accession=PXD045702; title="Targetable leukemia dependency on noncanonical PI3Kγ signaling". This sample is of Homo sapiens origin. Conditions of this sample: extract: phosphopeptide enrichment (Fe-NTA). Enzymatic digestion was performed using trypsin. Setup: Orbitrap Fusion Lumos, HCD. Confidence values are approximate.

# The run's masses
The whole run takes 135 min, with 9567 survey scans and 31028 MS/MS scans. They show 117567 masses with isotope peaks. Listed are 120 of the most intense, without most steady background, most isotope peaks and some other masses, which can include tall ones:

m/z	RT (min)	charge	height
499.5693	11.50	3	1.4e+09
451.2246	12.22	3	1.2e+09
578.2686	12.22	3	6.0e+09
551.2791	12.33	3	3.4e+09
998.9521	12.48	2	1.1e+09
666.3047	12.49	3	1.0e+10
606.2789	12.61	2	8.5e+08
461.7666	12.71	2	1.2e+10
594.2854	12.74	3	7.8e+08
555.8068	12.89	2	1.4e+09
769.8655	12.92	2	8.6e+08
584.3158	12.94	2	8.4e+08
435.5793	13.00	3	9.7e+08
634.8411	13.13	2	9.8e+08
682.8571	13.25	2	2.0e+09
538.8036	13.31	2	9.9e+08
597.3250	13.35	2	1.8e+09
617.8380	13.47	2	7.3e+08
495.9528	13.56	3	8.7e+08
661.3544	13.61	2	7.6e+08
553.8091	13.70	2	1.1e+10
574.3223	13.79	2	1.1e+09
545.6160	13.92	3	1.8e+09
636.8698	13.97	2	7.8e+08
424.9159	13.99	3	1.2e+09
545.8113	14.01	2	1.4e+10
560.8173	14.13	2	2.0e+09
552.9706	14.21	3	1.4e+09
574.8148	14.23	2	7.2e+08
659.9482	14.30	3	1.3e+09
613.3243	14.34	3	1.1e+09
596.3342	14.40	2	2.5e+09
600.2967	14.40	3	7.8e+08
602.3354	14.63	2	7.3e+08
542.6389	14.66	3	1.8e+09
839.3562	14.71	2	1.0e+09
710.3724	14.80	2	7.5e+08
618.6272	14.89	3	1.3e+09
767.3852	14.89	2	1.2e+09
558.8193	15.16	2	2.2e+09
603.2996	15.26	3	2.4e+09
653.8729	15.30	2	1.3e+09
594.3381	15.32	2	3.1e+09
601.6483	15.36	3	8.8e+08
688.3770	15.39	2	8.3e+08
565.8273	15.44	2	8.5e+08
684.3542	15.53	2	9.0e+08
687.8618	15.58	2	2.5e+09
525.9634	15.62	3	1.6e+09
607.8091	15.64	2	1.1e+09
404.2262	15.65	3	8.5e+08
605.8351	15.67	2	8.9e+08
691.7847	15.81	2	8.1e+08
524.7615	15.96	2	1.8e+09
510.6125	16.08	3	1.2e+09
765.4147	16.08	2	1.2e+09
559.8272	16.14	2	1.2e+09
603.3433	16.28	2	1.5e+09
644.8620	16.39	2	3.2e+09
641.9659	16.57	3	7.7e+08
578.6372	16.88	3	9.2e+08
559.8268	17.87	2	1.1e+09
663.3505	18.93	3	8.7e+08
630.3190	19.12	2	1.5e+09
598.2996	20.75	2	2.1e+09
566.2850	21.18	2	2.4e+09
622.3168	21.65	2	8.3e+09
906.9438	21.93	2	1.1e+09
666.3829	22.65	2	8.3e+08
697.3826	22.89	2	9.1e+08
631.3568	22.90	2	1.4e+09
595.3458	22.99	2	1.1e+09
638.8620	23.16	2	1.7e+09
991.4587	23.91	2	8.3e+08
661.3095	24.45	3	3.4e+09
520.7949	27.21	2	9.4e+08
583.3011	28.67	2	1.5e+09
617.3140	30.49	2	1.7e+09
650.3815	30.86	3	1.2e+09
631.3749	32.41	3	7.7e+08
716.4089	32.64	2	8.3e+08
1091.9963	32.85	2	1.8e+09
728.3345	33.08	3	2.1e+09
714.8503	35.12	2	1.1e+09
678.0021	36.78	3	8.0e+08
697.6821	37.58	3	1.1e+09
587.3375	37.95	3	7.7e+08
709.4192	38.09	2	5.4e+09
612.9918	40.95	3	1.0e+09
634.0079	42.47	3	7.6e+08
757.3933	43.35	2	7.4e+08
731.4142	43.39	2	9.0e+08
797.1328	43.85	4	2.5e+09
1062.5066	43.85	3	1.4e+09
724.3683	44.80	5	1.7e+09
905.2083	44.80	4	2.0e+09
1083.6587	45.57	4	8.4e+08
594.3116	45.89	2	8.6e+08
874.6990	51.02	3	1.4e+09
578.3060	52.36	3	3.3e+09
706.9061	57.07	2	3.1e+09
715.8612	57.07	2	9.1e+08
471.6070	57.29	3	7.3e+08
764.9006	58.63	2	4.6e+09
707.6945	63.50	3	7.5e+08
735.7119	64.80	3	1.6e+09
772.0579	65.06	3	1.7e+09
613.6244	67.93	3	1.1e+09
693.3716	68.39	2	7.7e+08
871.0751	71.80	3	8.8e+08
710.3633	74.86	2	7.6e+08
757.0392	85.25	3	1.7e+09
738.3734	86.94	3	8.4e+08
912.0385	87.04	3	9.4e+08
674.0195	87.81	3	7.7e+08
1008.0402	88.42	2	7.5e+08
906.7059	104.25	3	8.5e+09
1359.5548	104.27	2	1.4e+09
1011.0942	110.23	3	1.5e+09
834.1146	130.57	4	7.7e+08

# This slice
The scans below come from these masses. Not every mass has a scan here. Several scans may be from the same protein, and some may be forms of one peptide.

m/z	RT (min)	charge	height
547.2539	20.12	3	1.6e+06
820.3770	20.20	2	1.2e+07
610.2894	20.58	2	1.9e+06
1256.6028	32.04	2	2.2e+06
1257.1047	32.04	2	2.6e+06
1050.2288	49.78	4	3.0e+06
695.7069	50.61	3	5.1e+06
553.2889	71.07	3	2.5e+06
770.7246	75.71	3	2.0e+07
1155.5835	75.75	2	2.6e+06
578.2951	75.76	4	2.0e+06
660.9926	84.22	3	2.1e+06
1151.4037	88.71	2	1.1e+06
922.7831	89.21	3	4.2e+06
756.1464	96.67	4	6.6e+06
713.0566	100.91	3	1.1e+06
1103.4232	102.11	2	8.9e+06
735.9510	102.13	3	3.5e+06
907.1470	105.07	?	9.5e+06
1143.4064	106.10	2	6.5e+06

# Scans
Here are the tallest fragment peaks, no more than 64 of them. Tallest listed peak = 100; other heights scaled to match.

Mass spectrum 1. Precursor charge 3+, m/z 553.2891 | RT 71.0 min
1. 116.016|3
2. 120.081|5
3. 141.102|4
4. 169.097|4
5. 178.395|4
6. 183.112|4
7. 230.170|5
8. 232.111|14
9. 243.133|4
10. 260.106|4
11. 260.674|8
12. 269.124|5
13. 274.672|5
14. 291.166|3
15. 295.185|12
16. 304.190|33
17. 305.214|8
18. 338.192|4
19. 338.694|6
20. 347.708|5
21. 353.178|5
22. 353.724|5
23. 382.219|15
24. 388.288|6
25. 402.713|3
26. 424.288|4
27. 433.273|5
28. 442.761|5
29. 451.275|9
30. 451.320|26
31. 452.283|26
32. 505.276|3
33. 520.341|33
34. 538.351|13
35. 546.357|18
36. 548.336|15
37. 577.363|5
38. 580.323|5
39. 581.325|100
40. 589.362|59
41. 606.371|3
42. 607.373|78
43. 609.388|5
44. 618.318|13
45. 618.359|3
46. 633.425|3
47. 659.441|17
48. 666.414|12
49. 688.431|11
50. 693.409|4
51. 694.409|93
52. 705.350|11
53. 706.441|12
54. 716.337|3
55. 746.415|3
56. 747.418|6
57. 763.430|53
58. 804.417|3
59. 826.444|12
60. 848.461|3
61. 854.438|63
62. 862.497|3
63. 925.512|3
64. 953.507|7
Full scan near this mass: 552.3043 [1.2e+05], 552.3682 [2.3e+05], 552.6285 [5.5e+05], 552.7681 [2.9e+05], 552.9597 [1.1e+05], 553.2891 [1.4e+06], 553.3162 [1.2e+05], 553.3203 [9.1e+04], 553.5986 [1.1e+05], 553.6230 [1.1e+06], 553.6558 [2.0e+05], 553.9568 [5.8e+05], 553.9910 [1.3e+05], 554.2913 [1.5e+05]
Possible identities:
1) (tmtpro)-FEIC(cam)VSS(ph)K(tmtpro) [0.95]
Peak assignments: 451.320 y1, 618.318 y2, 705.350 y3, 353.178 y3++, 804.417 y4, 402.713 y4++, 452.283 b1, 581.325 b2, 694.409 b3, 854.438 b4, 953.507 b5, 520.341 y2-H3PO4, 260.674 y2-H3PO4++, 607.373 y3-H3PO4, 304.190 y3-H3PO4++, 706.441 y4-H3PO4, 353.724 y4-H3PO4++, 424.288 a1, 666.414 a3, 826.444 a4, 925.512 a5, 232.111 internal-C(cam)V-CO, 243.133 internal-EI, 260.106 internal-C(cam)V, 120.081 F immonium, 305.214 cleaved tag

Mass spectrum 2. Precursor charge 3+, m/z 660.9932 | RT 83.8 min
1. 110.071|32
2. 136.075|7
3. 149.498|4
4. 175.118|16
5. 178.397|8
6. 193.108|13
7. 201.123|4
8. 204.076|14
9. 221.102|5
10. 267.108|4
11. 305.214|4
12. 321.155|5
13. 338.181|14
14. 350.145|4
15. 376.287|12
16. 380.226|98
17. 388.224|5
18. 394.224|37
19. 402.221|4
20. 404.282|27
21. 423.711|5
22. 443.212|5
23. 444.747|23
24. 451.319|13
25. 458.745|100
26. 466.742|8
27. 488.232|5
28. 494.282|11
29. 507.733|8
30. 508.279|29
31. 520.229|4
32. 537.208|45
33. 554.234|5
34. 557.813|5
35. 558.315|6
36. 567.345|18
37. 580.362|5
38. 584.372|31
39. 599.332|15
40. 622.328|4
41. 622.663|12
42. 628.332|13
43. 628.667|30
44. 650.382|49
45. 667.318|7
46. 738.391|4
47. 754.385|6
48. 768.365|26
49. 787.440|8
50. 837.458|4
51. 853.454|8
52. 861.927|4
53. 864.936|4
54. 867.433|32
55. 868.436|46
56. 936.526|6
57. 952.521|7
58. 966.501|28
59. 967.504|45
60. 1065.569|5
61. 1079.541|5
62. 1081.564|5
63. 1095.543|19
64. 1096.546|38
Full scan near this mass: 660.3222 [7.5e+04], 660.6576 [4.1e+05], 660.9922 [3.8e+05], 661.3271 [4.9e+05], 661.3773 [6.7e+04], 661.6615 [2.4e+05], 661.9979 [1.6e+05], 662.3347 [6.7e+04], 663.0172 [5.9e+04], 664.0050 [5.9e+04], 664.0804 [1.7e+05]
Possible identities: none found

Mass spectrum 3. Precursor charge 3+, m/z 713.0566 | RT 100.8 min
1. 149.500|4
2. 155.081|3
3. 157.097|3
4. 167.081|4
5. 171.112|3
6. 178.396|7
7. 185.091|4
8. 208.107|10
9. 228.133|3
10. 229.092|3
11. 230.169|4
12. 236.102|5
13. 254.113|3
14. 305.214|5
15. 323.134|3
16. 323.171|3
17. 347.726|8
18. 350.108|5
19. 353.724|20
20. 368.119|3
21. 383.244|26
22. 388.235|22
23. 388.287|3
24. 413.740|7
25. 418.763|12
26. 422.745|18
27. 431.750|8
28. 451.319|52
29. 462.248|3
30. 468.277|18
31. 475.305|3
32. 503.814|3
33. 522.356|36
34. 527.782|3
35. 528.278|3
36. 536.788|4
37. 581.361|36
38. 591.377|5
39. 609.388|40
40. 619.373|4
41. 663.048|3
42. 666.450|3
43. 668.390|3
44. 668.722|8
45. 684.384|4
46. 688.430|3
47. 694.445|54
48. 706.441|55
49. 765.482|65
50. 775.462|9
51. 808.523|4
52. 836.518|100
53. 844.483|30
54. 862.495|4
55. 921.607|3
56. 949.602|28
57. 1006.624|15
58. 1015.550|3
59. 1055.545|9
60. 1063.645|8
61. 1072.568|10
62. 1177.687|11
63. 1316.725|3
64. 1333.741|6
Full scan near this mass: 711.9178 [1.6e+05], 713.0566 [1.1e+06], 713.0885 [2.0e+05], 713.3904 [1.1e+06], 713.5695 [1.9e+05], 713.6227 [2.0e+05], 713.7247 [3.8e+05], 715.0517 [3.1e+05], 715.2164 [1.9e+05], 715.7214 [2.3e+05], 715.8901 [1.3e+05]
Possible identities:
1) (tmtpro)-YLLAALGGNSS(ph)PSAK(tmtpro) [0.98]
Peak assignments: 451.319 y1, 522.356 y2, 609.388 y3, 706.441 y4, 353.724 y4++, 468.277 b1, 581.361 b2, 694.445 b3, 765.482 b4, 836.518 b5, 949.602 b6, 1006.624 b7, 1063.645 b8, 1177.687 b9, 591.377 y3-H2O, 688.430 y4-H2O, 775.462 y5-H3PO4, 388.235 y5-H3PO4++, 862.495 y6-H3PO4, 431.750 y6-H3PO4++, 1333.741 b11-H3PO4, 666.450 a3, 808.523 a5, 921.607 a6, 157.097 internal-PS-CO, 167.081 internal-PS-H2O, 171.112 internal-LG, 185.091 internal-PS, 228.133 internal-LGG, 229.092 internal-GGN, 305.214 cleaved tag

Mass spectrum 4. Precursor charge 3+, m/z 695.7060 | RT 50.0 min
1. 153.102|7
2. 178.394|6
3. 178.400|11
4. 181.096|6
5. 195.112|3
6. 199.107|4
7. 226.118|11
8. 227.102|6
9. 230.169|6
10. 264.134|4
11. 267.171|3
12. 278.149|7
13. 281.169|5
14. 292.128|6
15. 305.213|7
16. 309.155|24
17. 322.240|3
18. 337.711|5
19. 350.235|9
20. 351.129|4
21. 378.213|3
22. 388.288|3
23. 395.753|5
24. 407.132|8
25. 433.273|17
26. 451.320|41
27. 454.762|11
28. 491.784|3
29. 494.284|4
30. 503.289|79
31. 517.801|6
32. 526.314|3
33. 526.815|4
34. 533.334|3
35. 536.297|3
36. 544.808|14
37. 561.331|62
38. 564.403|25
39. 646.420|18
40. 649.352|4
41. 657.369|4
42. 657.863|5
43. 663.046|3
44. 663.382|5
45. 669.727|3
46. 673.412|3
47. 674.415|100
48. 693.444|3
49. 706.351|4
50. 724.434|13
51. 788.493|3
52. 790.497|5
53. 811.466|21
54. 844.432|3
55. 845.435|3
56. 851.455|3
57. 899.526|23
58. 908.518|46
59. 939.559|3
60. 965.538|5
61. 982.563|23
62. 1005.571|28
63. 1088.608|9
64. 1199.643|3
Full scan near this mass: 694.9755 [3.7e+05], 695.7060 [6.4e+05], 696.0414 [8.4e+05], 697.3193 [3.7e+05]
Possible identities:
1) (tmtpro)-QQLPQT(ph)PPSC(cam)LK(tmtpro) [0.99]
Peak assignments: 451.320 y1, 564.403 y2, 724.434 y3, 811.466 y4, 908.518 y5, 454.762 y5++, 1005.571 y6, 503.289 y6++, 706.351 y9++, 433.273 b1, 561.331 b2, 674.415 b3, 899.526 b5, 494.284 y6-H2O++, 1088.608 y7-H3PO4, 544.808 y7-H3PO4++, 657.369 y9-H3PO4++, 982.563 b6-H3PO4, 533.334 a2, 646.420 a3, 663.046 parent-H3PO4+++, 195.112 internal-PP, 226.118 internal-PQ, 407.132 internal-PQT(ph), 305.213 cleaved tag, 663.382 parent-H3PO4+++ iso1

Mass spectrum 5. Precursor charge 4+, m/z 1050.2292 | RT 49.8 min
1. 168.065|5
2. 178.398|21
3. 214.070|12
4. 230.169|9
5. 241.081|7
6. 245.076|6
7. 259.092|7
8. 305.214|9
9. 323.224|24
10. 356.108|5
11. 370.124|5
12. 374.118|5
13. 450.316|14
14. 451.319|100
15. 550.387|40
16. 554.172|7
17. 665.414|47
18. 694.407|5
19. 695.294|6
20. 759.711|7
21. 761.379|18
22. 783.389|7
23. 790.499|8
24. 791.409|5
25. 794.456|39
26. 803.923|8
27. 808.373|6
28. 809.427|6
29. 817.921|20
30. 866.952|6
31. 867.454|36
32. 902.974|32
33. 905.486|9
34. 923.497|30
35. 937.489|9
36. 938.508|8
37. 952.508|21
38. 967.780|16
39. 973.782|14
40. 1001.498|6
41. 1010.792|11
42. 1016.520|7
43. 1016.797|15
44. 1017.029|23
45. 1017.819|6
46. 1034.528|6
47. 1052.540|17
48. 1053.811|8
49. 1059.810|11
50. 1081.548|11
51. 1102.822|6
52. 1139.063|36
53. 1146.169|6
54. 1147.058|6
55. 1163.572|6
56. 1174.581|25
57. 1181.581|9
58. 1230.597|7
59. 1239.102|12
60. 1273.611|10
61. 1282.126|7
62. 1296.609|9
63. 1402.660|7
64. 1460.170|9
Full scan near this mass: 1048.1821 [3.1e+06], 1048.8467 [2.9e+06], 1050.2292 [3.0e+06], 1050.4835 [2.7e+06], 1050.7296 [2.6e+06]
Possible identities: no peptide assigned

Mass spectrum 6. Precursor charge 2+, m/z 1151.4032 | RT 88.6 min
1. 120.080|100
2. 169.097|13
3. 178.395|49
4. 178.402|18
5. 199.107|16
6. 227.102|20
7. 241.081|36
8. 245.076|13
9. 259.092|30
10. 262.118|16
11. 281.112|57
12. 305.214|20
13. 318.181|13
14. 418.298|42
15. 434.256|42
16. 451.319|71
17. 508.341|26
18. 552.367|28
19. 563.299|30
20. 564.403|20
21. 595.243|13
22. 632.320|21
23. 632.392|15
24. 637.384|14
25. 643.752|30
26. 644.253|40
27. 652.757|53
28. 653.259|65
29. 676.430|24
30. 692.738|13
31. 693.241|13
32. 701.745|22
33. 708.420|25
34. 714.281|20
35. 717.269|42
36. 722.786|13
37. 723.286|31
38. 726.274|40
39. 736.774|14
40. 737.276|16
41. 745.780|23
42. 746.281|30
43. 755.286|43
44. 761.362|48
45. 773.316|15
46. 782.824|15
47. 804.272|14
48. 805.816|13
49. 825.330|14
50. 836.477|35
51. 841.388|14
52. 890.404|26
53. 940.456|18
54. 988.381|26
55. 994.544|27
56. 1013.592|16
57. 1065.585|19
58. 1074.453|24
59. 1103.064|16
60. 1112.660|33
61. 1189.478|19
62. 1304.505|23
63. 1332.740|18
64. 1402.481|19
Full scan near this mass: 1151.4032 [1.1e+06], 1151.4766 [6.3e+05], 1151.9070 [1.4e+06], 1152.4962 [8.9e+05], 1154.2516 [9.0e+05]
Possible identities:
1) (tmtpro)-EES(ph)EES(ph)DDDM(ox)GFGLFD [0.90]
Peak assignments: 281.112 y2, 434.256 b1, 563.299 b2, 988.381 b5, 632.320 b3-H3PO4, 761.362 b4-H3PO4, 890.404 b5-H3PO4, 1402.481 b9-H3PO4, 262.118 internal-GFG, 318.181 internal-FGL, 120.080 F immonium, 305.214 cleaved tag

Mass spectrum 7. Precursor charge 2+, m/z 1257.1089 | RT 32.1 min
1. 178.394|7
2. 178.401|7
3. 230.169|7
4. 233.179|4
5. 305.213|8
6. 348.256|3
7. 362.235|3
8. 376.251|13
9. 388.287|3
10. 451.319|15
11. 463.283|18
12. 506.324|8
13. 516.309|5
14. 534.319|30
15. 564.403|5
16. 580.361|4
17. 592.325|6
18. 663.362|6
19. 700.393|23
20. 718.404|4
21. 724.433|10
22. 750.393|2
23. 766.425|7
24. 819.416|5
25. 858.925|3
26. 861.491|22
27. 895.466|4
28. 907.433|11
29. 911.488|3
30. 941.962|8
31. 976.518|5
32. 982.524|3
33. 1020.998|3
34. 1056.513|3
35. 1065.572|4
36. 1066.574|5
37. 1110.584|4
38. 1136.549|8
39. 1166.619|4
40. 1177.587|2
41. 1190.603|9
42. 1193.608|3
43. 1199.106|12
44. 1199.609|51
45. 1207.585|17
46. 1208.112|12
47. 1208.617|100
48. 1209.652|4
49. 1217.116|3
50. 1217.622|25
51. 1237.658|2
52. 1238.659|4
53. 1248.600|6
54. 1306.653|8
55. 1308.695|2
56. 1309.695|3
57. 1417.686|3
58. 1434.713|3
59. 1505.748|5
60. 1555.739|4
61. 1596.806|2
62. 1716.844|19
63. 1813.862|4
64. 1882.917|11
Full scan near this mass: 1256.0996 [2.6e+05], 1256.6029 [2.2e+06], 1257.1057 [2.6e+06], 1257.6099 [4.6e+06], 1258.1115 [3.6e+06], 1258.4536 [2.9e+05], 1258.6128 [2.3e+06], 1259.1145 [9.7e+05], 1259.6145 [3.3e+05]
Possible identities:
1) (tmtpro)-GTEASS(ph)GTEAATGLEGEEK(tmtpro) as its M+1 isotope [0.75]
2) (tmtpro)-GTEASSGT(ph)EAATGLEGEEK(tmtpro) as its M+1 isotope [0.15]
The peaks do not settle the modification site.
Peak assignments for the first candidate: 451.319 y1, 580.361 y2, 766.425 y4, 895.466 y5, 1065.572 y7, 1166.619 y8, 1237.658 y9, 1308.695 y10, 362.235 b1, 463.283 b2, 592.325 b3, 663.362 b4, 750.393 b5, 819.416 b6-H3PO4, 1248.600 b11-H3PO4, 305.213 cleaved tag, 1066.574 y7 iso1, 1238.659 y9 iso1, 1309.695 y10 iso1

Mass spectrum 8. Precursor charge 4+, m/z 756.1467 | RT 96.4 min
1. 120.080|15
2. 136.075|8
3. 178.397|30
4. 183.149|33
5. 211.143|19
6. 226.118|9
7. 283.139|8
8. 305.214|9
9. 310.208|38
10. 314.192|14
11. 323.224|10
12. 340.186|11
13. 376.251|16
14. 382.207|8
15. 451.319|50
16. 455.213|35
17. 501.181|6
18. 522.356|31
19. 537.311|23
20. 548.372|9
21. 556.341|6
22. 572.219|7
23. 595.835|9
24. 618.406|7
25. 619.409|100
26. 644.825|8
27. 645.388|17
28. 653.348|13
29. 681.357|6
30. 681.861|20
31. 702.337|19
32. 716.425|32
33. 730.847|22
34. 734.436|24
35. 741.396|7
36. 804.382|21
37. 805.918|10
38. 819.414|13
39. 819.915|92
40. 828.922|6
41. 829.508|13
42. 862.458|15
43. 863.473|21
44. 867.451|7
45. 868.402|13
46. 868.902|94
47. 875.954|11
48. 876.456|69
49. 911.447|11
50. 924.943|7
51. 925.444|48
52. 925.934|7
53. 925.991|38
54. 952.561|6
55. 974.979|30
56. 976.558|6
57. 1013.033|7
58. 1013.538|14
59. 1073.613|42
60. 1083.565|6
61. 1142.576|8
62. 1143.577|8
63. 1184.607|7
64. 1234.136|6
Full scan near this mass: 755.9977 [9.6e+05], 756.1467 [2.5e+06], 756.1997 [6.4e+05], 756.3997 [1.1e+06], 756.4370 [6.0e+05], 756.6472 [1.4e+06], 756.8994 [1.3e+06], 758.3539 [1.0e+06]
Possible identities:
1) (tmtpro)-GPK(tmtpro)S(ph)DDDGFEIVPIEDPAK(tmtpro) [0.98]
Peak assignments: 451.319 y1, 522.356 y2, 619.409 y3, 310.208 y3++, 734.436 y4, 863.473 y5, 976.558 y6, 1073.613 y7, 537.311 y7++, 644.825 b6++, 702.337 b7++, 730.847 b8++, 804.382 b9++, 868.902 b10++, 925.444 b11++, 974.979 b12++, 716.425 y4-H2O, 595.835 b6-H3PO4++, 653.348 b7-H3PO4++, 681.861 b8-H3PO4++, 819.915 b10-H3PO4++, 876.456 b11-H3PO4++, 925.991 b12-H3PO4++, 183.149 internal-PI-CO, 211.143 internal-PI, 340.186 internal-PIE, 455.213 internal-PIED, 120.080 F immonium, 305.214 cleaved tag

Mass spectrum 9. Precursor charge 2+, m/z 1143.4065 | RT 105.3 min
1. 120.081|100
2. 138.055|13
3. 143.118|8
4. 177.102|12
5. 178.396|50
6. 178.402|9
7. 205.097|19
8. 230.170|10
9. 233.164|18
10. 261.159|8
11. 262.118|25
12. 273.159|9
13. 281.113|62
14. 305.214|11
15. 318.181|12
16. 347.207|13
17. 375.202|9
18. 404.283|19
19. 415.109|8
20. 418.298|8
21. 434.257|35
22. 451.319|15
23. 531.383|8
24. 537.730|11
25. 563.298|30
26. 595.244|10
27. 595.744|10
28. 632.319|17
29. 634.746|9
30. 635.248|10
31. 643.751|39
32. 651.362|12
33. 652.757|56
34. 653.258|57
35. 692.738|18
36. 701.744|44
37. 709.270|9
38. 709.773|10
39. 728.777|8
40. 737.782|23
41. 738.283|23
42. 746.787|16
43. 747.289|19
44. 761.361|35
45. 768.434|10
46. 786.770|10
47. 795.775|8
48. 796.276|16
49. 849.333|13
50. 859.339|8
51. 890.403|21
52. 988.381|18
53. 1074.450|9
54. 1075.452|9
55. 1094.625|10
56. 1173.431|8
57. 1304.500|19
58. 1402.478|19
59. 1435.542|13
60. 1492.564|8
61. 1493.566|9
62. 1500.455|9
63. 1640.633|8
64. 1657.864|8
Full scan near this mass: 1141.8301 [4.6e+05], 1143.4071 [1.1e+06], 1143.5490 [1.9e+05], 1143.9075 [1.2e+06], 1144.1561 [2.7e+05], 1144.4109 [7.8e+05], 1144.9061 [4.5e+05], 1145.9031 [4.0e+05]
Relative to scan 6, this peptide measures about 15.99 Da lighter. Shared peaks include that scan's b1, b2, b5 and y2.
Possible identities:
1) (tmtpro)-EES(ph)EES(ph)DDDMGFGLFD [0.90]
Peak assignments: 281.113 y2, 434.257 b1, 563.298 b2, 859.339 b4, 988.381 b5, 1500.455 b9, 632.319 b3-H3PO4, 761.361 b4-H3PO4, 890.403 b5-H3PO4, 1402.478 b9-H3PO4, 262.118 internal-GFG, 318.181 internal-FGL, 375.202 internal-GFGL, 120.081 F immonium, 305.214 cleaved tag

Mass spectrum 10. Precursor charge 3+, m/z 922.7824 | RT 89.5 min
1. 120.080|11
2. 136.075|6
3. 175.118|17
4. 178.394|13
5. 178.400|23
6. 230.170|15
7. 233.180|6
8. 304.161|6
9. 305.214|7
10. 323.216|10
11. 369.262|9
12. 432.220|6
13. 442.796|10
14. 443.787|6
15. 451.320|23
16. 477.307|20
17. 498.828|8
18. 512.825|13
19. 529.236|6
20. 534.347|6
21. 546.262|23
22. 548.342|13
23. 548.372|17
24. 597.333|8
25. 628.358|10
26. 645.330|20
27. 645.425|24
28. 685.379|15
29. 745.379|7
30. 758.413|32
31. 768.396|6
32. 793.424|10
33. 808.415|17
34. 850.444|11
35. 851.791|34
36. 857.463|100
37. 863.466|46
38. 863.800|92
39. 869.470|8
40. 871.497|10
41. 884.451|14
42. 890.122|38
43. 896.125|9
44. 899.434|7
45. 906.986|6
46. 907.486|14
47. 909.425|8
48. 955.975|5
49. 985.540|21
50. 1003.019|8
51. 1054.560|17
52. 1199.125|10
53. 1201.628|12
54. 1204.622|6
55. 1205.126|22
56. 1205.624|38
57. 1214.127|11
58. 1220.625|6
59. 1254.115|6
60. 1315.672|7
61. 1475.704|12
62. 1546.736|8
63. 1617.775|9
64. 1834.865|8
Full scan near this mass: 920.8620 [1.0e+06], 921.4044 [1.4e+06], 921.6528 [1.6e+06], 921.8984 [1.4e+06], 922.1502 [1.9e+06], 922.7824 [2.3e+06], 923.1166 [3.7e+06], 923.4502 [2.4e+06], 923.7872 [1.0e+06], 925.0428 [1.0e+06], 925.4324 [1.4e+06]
Possible identities:
1) (tmtpro)-K(tmtpro)FS(ph)AAC(cam)NFS(ph)NILVNQER [0.99]
Peak assignments: 175.118 y1, 304.161 y2, 432.220 y3, 546.262 y4, 645.330 y5, 758.413 y6, 871.497 y7, 985.540 y8, 369.262 b1++, 442.796 b2++, 597.333 b5++, 529.236 y4-NH3, 1054.560 y9-H3PO4, 1201.628 y10-H3PO4, 1315.672 y11-H3PO4, 1475.704 y12-H3PO4, 1546.736 y13-H3PO4, 1617.775 y14-H3PO4, 477.307 b3-H3PO4++, 512.825 b4-H3PO4++, 548.342 b5-H3PO4++, 628.358 b6-H3PO4++, 685.379 b7-H3PO4++, 899.434 b10-H3PO4++, 955.975 b11-H3PO4++, 890.122 parent-H3PO4+++, 120.080 F immonium, 305.214 cleaved tag

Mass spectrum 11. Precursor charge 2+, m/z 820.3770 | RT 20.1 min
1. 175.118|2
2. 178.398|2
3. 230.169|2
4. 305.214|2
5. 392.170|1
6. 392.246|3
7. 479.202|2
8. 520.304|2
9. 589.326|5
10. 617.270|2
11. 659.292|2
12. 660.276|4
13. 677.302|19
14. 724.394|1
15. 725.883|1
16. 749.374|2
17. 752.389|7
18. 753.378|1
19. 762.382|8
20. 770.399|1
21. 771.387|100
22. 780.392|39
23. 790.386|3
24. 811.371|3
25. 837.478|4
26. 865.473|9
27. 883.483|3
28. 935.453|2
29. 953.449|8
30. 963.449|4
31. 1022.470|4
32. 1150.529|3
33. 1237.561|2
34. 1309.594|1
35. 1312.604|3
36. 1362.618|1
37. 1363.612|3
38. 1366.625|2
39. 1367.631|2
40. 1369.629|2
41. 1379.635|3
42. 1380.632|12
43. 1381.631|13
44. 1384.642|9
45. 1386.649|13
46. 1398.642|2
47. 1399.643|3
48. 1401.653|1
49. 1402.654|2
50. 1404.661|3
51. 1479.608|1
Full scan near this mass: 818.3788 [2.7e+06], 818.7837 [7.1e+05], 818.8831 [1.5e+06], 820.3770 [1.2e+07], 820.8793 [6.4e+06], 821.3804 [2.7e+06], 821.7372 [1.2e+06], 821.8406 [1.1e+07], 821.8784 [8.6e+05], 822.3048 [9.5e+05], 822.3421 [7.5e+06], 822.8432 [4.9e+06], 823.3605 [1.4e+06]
Possible identities:
1) (tmtpro)-SQS(ph)YIPTSGC(cam)R [0.99]
Peak assignments: 175.118 y1, 392.170 y3, 479.202 y4, 677.302 y6, 790.386 y7, 953.449 y8, 392.246 b1, 520.304 b2, 963.449 b5, 659.292 y6-H2O, 660.276 y6-NH3, 1022.470 y9-H3PO4, 1150.529 y10-H3PO4, 589.326 b3-H3PO4, 752.389 b4-H3PO4, 865.473 b5-H3PO4, 935.453 a5, 771.387 parent-H3PO4++, 811.371 parent-H2O++, 305.214 cleaved tag

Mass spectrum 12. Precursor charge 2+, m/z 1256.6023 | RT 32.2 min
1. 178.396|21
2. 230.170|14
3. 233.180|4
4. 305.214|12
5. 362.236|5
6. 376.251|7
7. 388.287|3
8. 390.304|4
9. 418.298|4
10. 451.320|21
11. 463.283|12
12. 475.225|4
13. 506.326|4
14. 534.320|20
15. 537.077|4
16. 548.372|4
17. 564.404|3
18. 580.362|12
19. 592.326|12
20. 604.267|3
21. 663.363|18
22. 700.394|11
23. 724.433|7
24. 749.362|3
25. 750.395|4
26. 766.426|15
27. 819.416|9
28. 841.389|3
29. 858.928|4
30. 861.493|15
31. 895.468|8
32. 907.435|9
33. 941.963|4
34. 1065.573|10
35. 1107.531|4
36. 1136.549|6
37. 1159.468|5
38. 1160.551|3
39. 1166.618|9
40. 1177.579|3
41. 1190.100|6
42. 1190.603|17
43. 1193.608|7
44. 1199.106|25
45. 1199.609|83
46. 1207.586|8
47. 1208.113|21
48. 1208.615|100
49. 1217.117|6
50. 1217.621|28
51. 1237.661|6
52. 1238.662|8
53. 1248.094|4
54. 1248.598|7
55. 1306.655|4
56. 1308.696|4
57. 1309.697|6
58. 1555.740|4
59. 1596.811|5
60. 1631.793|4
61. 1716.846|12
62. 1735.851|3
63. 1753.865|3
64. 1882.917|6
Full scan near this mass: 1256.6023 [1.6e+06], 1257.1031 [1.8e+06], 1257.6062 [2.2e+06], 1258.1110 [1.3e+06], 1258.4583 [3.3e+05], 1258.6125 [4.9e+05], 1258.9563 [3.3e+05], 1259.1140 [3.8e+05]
Possible identities:
1) (tmtpro)-GTEASS(ph)GTEAATGLEGEEK(tmtpro) [0.80]
2) (tmtpro)-GTEASSGT(ph)EAATGLEGEEK(tmtpro) [0.15]
The peaks do not settle the modification site.
Peak assignments for the first candidate: 451.320 y1, 580.362 y2, 766.426 y4, 895.468 y5, 1065.573 y7, 1166.618 y8, 1237.661 y9, 1308.696 y10, 362.236 b1, 463.283 b2, 592.326 b3, 663.363 b4, 750.395 b5, 819.416 b6-H3PO4, 1248.598 b11-H3PO4, 1248.094 parent-NH3++, 305.214 cleaved tag, 1238.662 y9 iso1, 1309.697 y10 iso1

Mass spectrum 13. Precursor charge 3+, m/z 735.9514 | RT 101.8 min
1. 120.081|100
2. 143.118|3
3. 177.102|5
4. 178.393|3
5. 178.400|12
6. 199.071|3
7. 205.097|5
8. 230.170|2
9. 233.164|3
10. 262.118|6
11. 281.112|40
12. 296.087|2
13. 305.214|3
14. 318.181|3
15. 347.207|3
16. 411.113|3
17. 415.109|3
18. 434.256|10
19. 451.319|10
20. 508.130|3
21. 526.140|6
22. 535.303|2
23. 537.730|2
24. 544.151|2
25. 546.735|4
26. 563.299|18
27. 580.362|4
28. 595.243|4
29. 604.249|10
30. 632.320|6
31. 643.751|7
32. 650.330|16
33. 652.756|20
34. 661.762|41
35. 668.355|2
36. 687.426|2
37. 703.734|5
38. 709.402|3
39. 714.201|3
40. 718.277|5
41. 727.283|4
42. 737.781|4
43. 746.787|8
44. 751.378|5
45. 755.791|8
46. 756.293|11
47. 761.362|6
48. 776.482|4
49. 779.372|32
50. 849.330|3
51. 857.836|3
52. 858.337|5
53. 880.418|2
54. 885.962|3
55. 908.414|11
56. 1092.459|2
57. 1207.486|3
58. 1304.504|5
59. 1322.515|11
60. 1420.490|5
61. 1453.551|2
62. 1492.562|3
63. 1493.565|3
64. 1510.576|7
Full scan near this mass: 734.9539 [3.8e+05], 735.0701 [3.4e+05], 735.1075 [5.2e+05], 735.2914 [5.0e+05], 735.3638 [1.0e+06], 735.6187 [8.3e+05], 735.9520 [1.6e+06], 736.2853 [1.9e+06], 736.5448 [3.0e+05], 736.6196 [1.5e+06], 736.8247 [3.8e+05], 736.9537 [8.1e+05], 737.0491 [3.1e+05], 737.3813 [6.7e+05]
Relative to scan 9, this peptide measures about 79.97 Da lighter. The peaks in common include scan 9's b1, b2 and y2. Moved by the same mass: that scan's b4 to 779.372, b5 to 908.414, b9 to 1420.490.
Possible identities:
1) (tmtpro)-EESEES(ph)DDDMGFGLFD [0.99]
Peak assignments: 281.112 y2, 434.256 b1, 563.299 b2, 650.330 b3, 779.372 b4, 908.414 b5, 1420.490 b9, 632.320 b3-H2O, 761.362 b4-H2O, 1092.459 b7-H3PO4, 1207.486 b8-H3PO4, 1322.515 b9-H3PO4, 1453.551 b10-H3PO4, 1510.576 b11-H3PO4, 535.303 a2, 751.378 a4, 880.418 a5, 177.102 internal-GF-CO, 205.097 internal-GF, 262.118 internal-GFG, 318.181 internal-FGL, 120.081 F immonium, 305.214 cleaved tag

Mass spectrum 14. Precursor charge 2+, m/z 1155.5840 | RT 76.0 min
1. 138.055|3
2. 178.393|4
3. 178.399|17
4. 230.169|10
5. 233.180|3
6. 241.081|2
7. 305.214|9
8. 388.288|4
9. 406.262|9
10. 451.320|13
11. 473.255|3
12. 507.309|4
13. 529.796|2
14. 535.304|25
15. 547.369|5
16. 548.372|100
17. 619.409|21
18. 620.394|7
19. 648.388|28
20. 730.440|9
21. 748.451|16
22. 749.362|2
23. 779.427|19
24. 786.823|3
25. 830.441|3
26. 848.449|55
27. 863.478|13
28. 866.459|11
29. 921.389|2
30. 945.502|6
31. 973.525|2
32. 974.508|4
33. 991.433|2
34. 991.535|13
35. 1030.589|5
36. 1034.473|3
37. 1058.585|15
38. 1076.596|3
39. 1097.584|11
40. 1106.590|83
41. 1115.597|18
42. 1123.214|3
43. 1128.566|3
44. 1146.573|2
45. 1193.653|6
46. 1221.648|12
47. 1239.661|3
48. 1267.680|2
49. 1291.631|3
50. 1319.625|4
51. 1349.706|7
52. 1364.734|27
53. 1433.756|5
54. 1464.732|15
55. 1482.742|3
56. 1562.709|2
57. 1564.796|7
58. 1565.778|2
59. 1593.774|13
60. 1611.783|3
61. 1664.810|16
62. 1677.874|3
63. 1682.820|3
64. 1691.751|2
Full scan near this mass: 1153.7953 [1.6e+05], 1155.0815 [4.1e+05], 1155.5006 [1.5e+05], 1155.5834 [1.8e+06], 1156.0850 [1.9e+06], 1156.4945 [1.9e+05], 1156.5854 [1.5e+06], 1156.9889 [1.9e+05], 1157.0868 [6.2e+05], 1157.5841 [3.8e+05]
Possible identities:
1) (tmtpro)-TEIMS(ph)PLYQDEAPK(tmtpro) [0.99]
Peak assignments: 451.320 y1, 548.372 y2, 619.409 y3, 748.451 y4, 863.478 y5, 991.535 y6, 1267.680 y8, 1364.734 y9, 406.262 b1, 535.304 b2, 648.388 b3, 779.427 b4, 1319.625 b8, 1562.709 b10, 1691.751 b11, 730.440 y4-H2O, 973.525 y6-H2O, 974.508 y6-NH3, 1433.756 y10-H3PO4, 1564.796 y11-H3PO4, 1677.874 y12-H3PO4, 848.449 b5-H3PO4, 945.502 b6-H3PO4, 1058.585 b7-H3PO4, 1221.648 b8-H3PO4, 1349.706 b9-H3PO4, 1464.732 b10-H3PO4, 1593.774 b11-H3PO4, 1664.810 b12-H3PO4, 507.309 a2, 620.394 a3, 1291.631 a8, 1106.590 parent-H3PO4++, 1146.573 parent-H2O++, 305.214 cleaved tag

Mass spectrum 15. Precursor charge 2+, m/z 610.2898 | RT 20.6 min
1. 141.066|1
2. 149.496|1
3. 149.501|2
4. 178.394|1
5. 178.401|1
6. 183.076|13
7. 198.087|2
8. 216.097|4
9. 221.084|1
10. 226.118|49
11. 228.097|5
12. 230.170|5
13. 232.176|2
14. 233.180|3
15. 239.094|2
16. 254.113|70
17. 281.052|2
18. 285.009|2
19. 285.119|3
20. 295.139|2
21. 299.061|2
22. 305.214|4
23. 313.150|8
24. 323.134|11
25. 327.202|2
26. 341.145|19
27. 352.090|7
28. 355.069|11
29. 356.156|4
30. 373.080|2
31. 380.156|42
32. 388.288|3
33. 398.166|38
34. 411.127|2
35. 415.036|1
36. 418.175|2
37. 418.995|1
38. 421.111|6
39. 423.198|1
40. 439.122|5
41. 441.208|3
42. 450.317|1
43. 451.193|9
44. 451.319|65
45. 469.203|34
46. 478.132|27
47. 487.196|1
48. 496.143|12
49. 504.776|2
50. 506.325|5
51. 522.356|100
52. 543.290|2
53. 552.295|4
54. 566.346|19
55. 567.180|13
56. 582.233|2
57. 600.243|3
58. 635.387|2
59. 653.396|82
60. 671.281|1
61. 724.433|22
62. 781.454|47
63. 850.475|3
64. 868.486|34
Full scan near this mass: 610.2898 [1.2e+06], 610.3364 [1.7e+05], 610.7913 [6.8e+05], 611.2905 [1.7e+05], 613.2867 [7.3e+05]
Possible identities:
1) (ac)-AS(ph)ASGAMAK(tmtpro) [0.99]
Peak assignments: 451.319 y1, 522.356 y2, 653.396 y3, 724.433 y4, 781.454 y5, 868.486 y6, 281.052 b2, 352.090 b3, 439.122 b4, 496.143 b5, 567.180 b6, 635.387 y3-H2O, 850.475 y6-H2O, 504.776 y8-H3PO4++, 183.076 b2-H3PO4, 254.113 b3-H3PO4, 341.145 b4-H3PO4, 421.111 b4-H2O, 398.166 b5-H3PO4, 478.132 b5-H2O, 469.203 b6-H3PO4, 600.243 b7-H3PO4, 671.281 b8-H3PO4, 411.127 a4, 198.087 internal-ASG-H2O, 216.097 internal-ASG, 305.214 cleaved tag

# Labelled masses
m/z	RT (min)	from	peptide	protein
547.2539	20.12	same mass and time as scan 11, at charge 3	(tmtpro)-SQS(ph)YIPTSGC(cam)R	PLEKHA2
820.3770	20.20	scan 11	(tmtpro)-SQS(ph)YIPTSGC(cam)R	PLEKHA2
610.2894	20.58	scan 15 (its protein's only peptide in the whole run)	(ac)-AS(ph)ASGAMAK(tmtpro)	VAPA (rests on one peptide)
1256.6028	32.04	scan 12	(tmtpro)-GTEASS(ph)GTEAATGLEGEEK(tmtpro) (site uncertain)	FTSJ3
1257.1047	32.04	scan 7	(tmtpro)-GTEASS(ph)GTEAATGLEGEEK(tmtpro) as its M+1 isotope (site uncertain)	FTSJ3
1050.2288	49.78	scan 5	unassigned	-
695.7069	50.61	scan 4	(tmtpro)-QQLPQT(ph)PPSC(cam)LK(tmtpro)	FTSJ3
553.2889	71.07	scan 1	(tmtpro)-FEIC(cam)VSS(ph)K(tmtpro)	EEPD1
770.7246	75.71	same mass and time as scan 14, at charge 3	(tmtpro)-TEIMS(ph)PLYQDEAPK(tmtpro)	FTSJ3
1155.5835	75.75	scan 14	(tmtpro)-TEIMS(ph)PLYQDEAPK(tmtpro)	FTSJ3
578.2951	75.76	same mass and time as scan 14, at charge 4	(tmtpro)-TEIMS(ph)PLYQDEAPK(tmtpro)	FTSJ3
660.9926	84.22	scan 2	unassigned	-
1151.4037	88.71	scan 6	(tmtpro)-EES(ph)EES(ph)DDDM(ox)GFGLFD	RPLP2 (or a close relative)
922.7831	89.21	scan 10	(tmtpro)-K(tmtpro)FS(ph)AAC(cam)NFS(ph)NILVNQER	EEPD1
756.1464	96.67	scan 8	(tmtpro)-GPK(tmtpro)S(ph)DDDGFEIVPIEDPAK(tmtpro)	FTSJ3
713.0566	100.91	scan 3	(tmtpro)-YLLAALGGNSS(ph)PSAK(tmtpro)	RPLP2
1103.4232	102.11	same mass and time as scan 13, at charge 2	(tmtpro)-EESEES(ph)DDDMGFGLFD	RPLP2 (or a close relative)
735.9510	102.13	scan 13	(tmtpro)-EESEES(ph)DDDMGFGLFD	RPLP2 (or a close relative)
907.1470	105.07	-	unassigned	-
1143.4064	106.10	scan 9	(tmtpro)-EES(ph)EES(ph)DDDMGFGLFD	RPLP2 (or a close relative)

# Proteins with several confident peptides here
- Scans 1 and 10: 2 peptides of Endonuclease/exonuclease/phosphatase family domain-containing protein 1 (EEPD1, Q7L9B9). These scans cover residues 23-39 and 96-103 of its 569 residues.
- Scans 3, 6, 9 and 13: 2 peptides of Large ribosomal subunit protein P2 (RPLP2, P05387). These scans cover residues 7-21 and 100-115 of its 115 residues. 1 of the peptides could also come from a close relative.
- Scans 4, 7, 8, 12 and 14: 4 peptides of pre-rRNA 2'-O-ribose RNA methyltransferase FTSJ3 (FTSJ3, Q8IY81). These scans cover residues 568-612 and 641-659 of its 847 residues.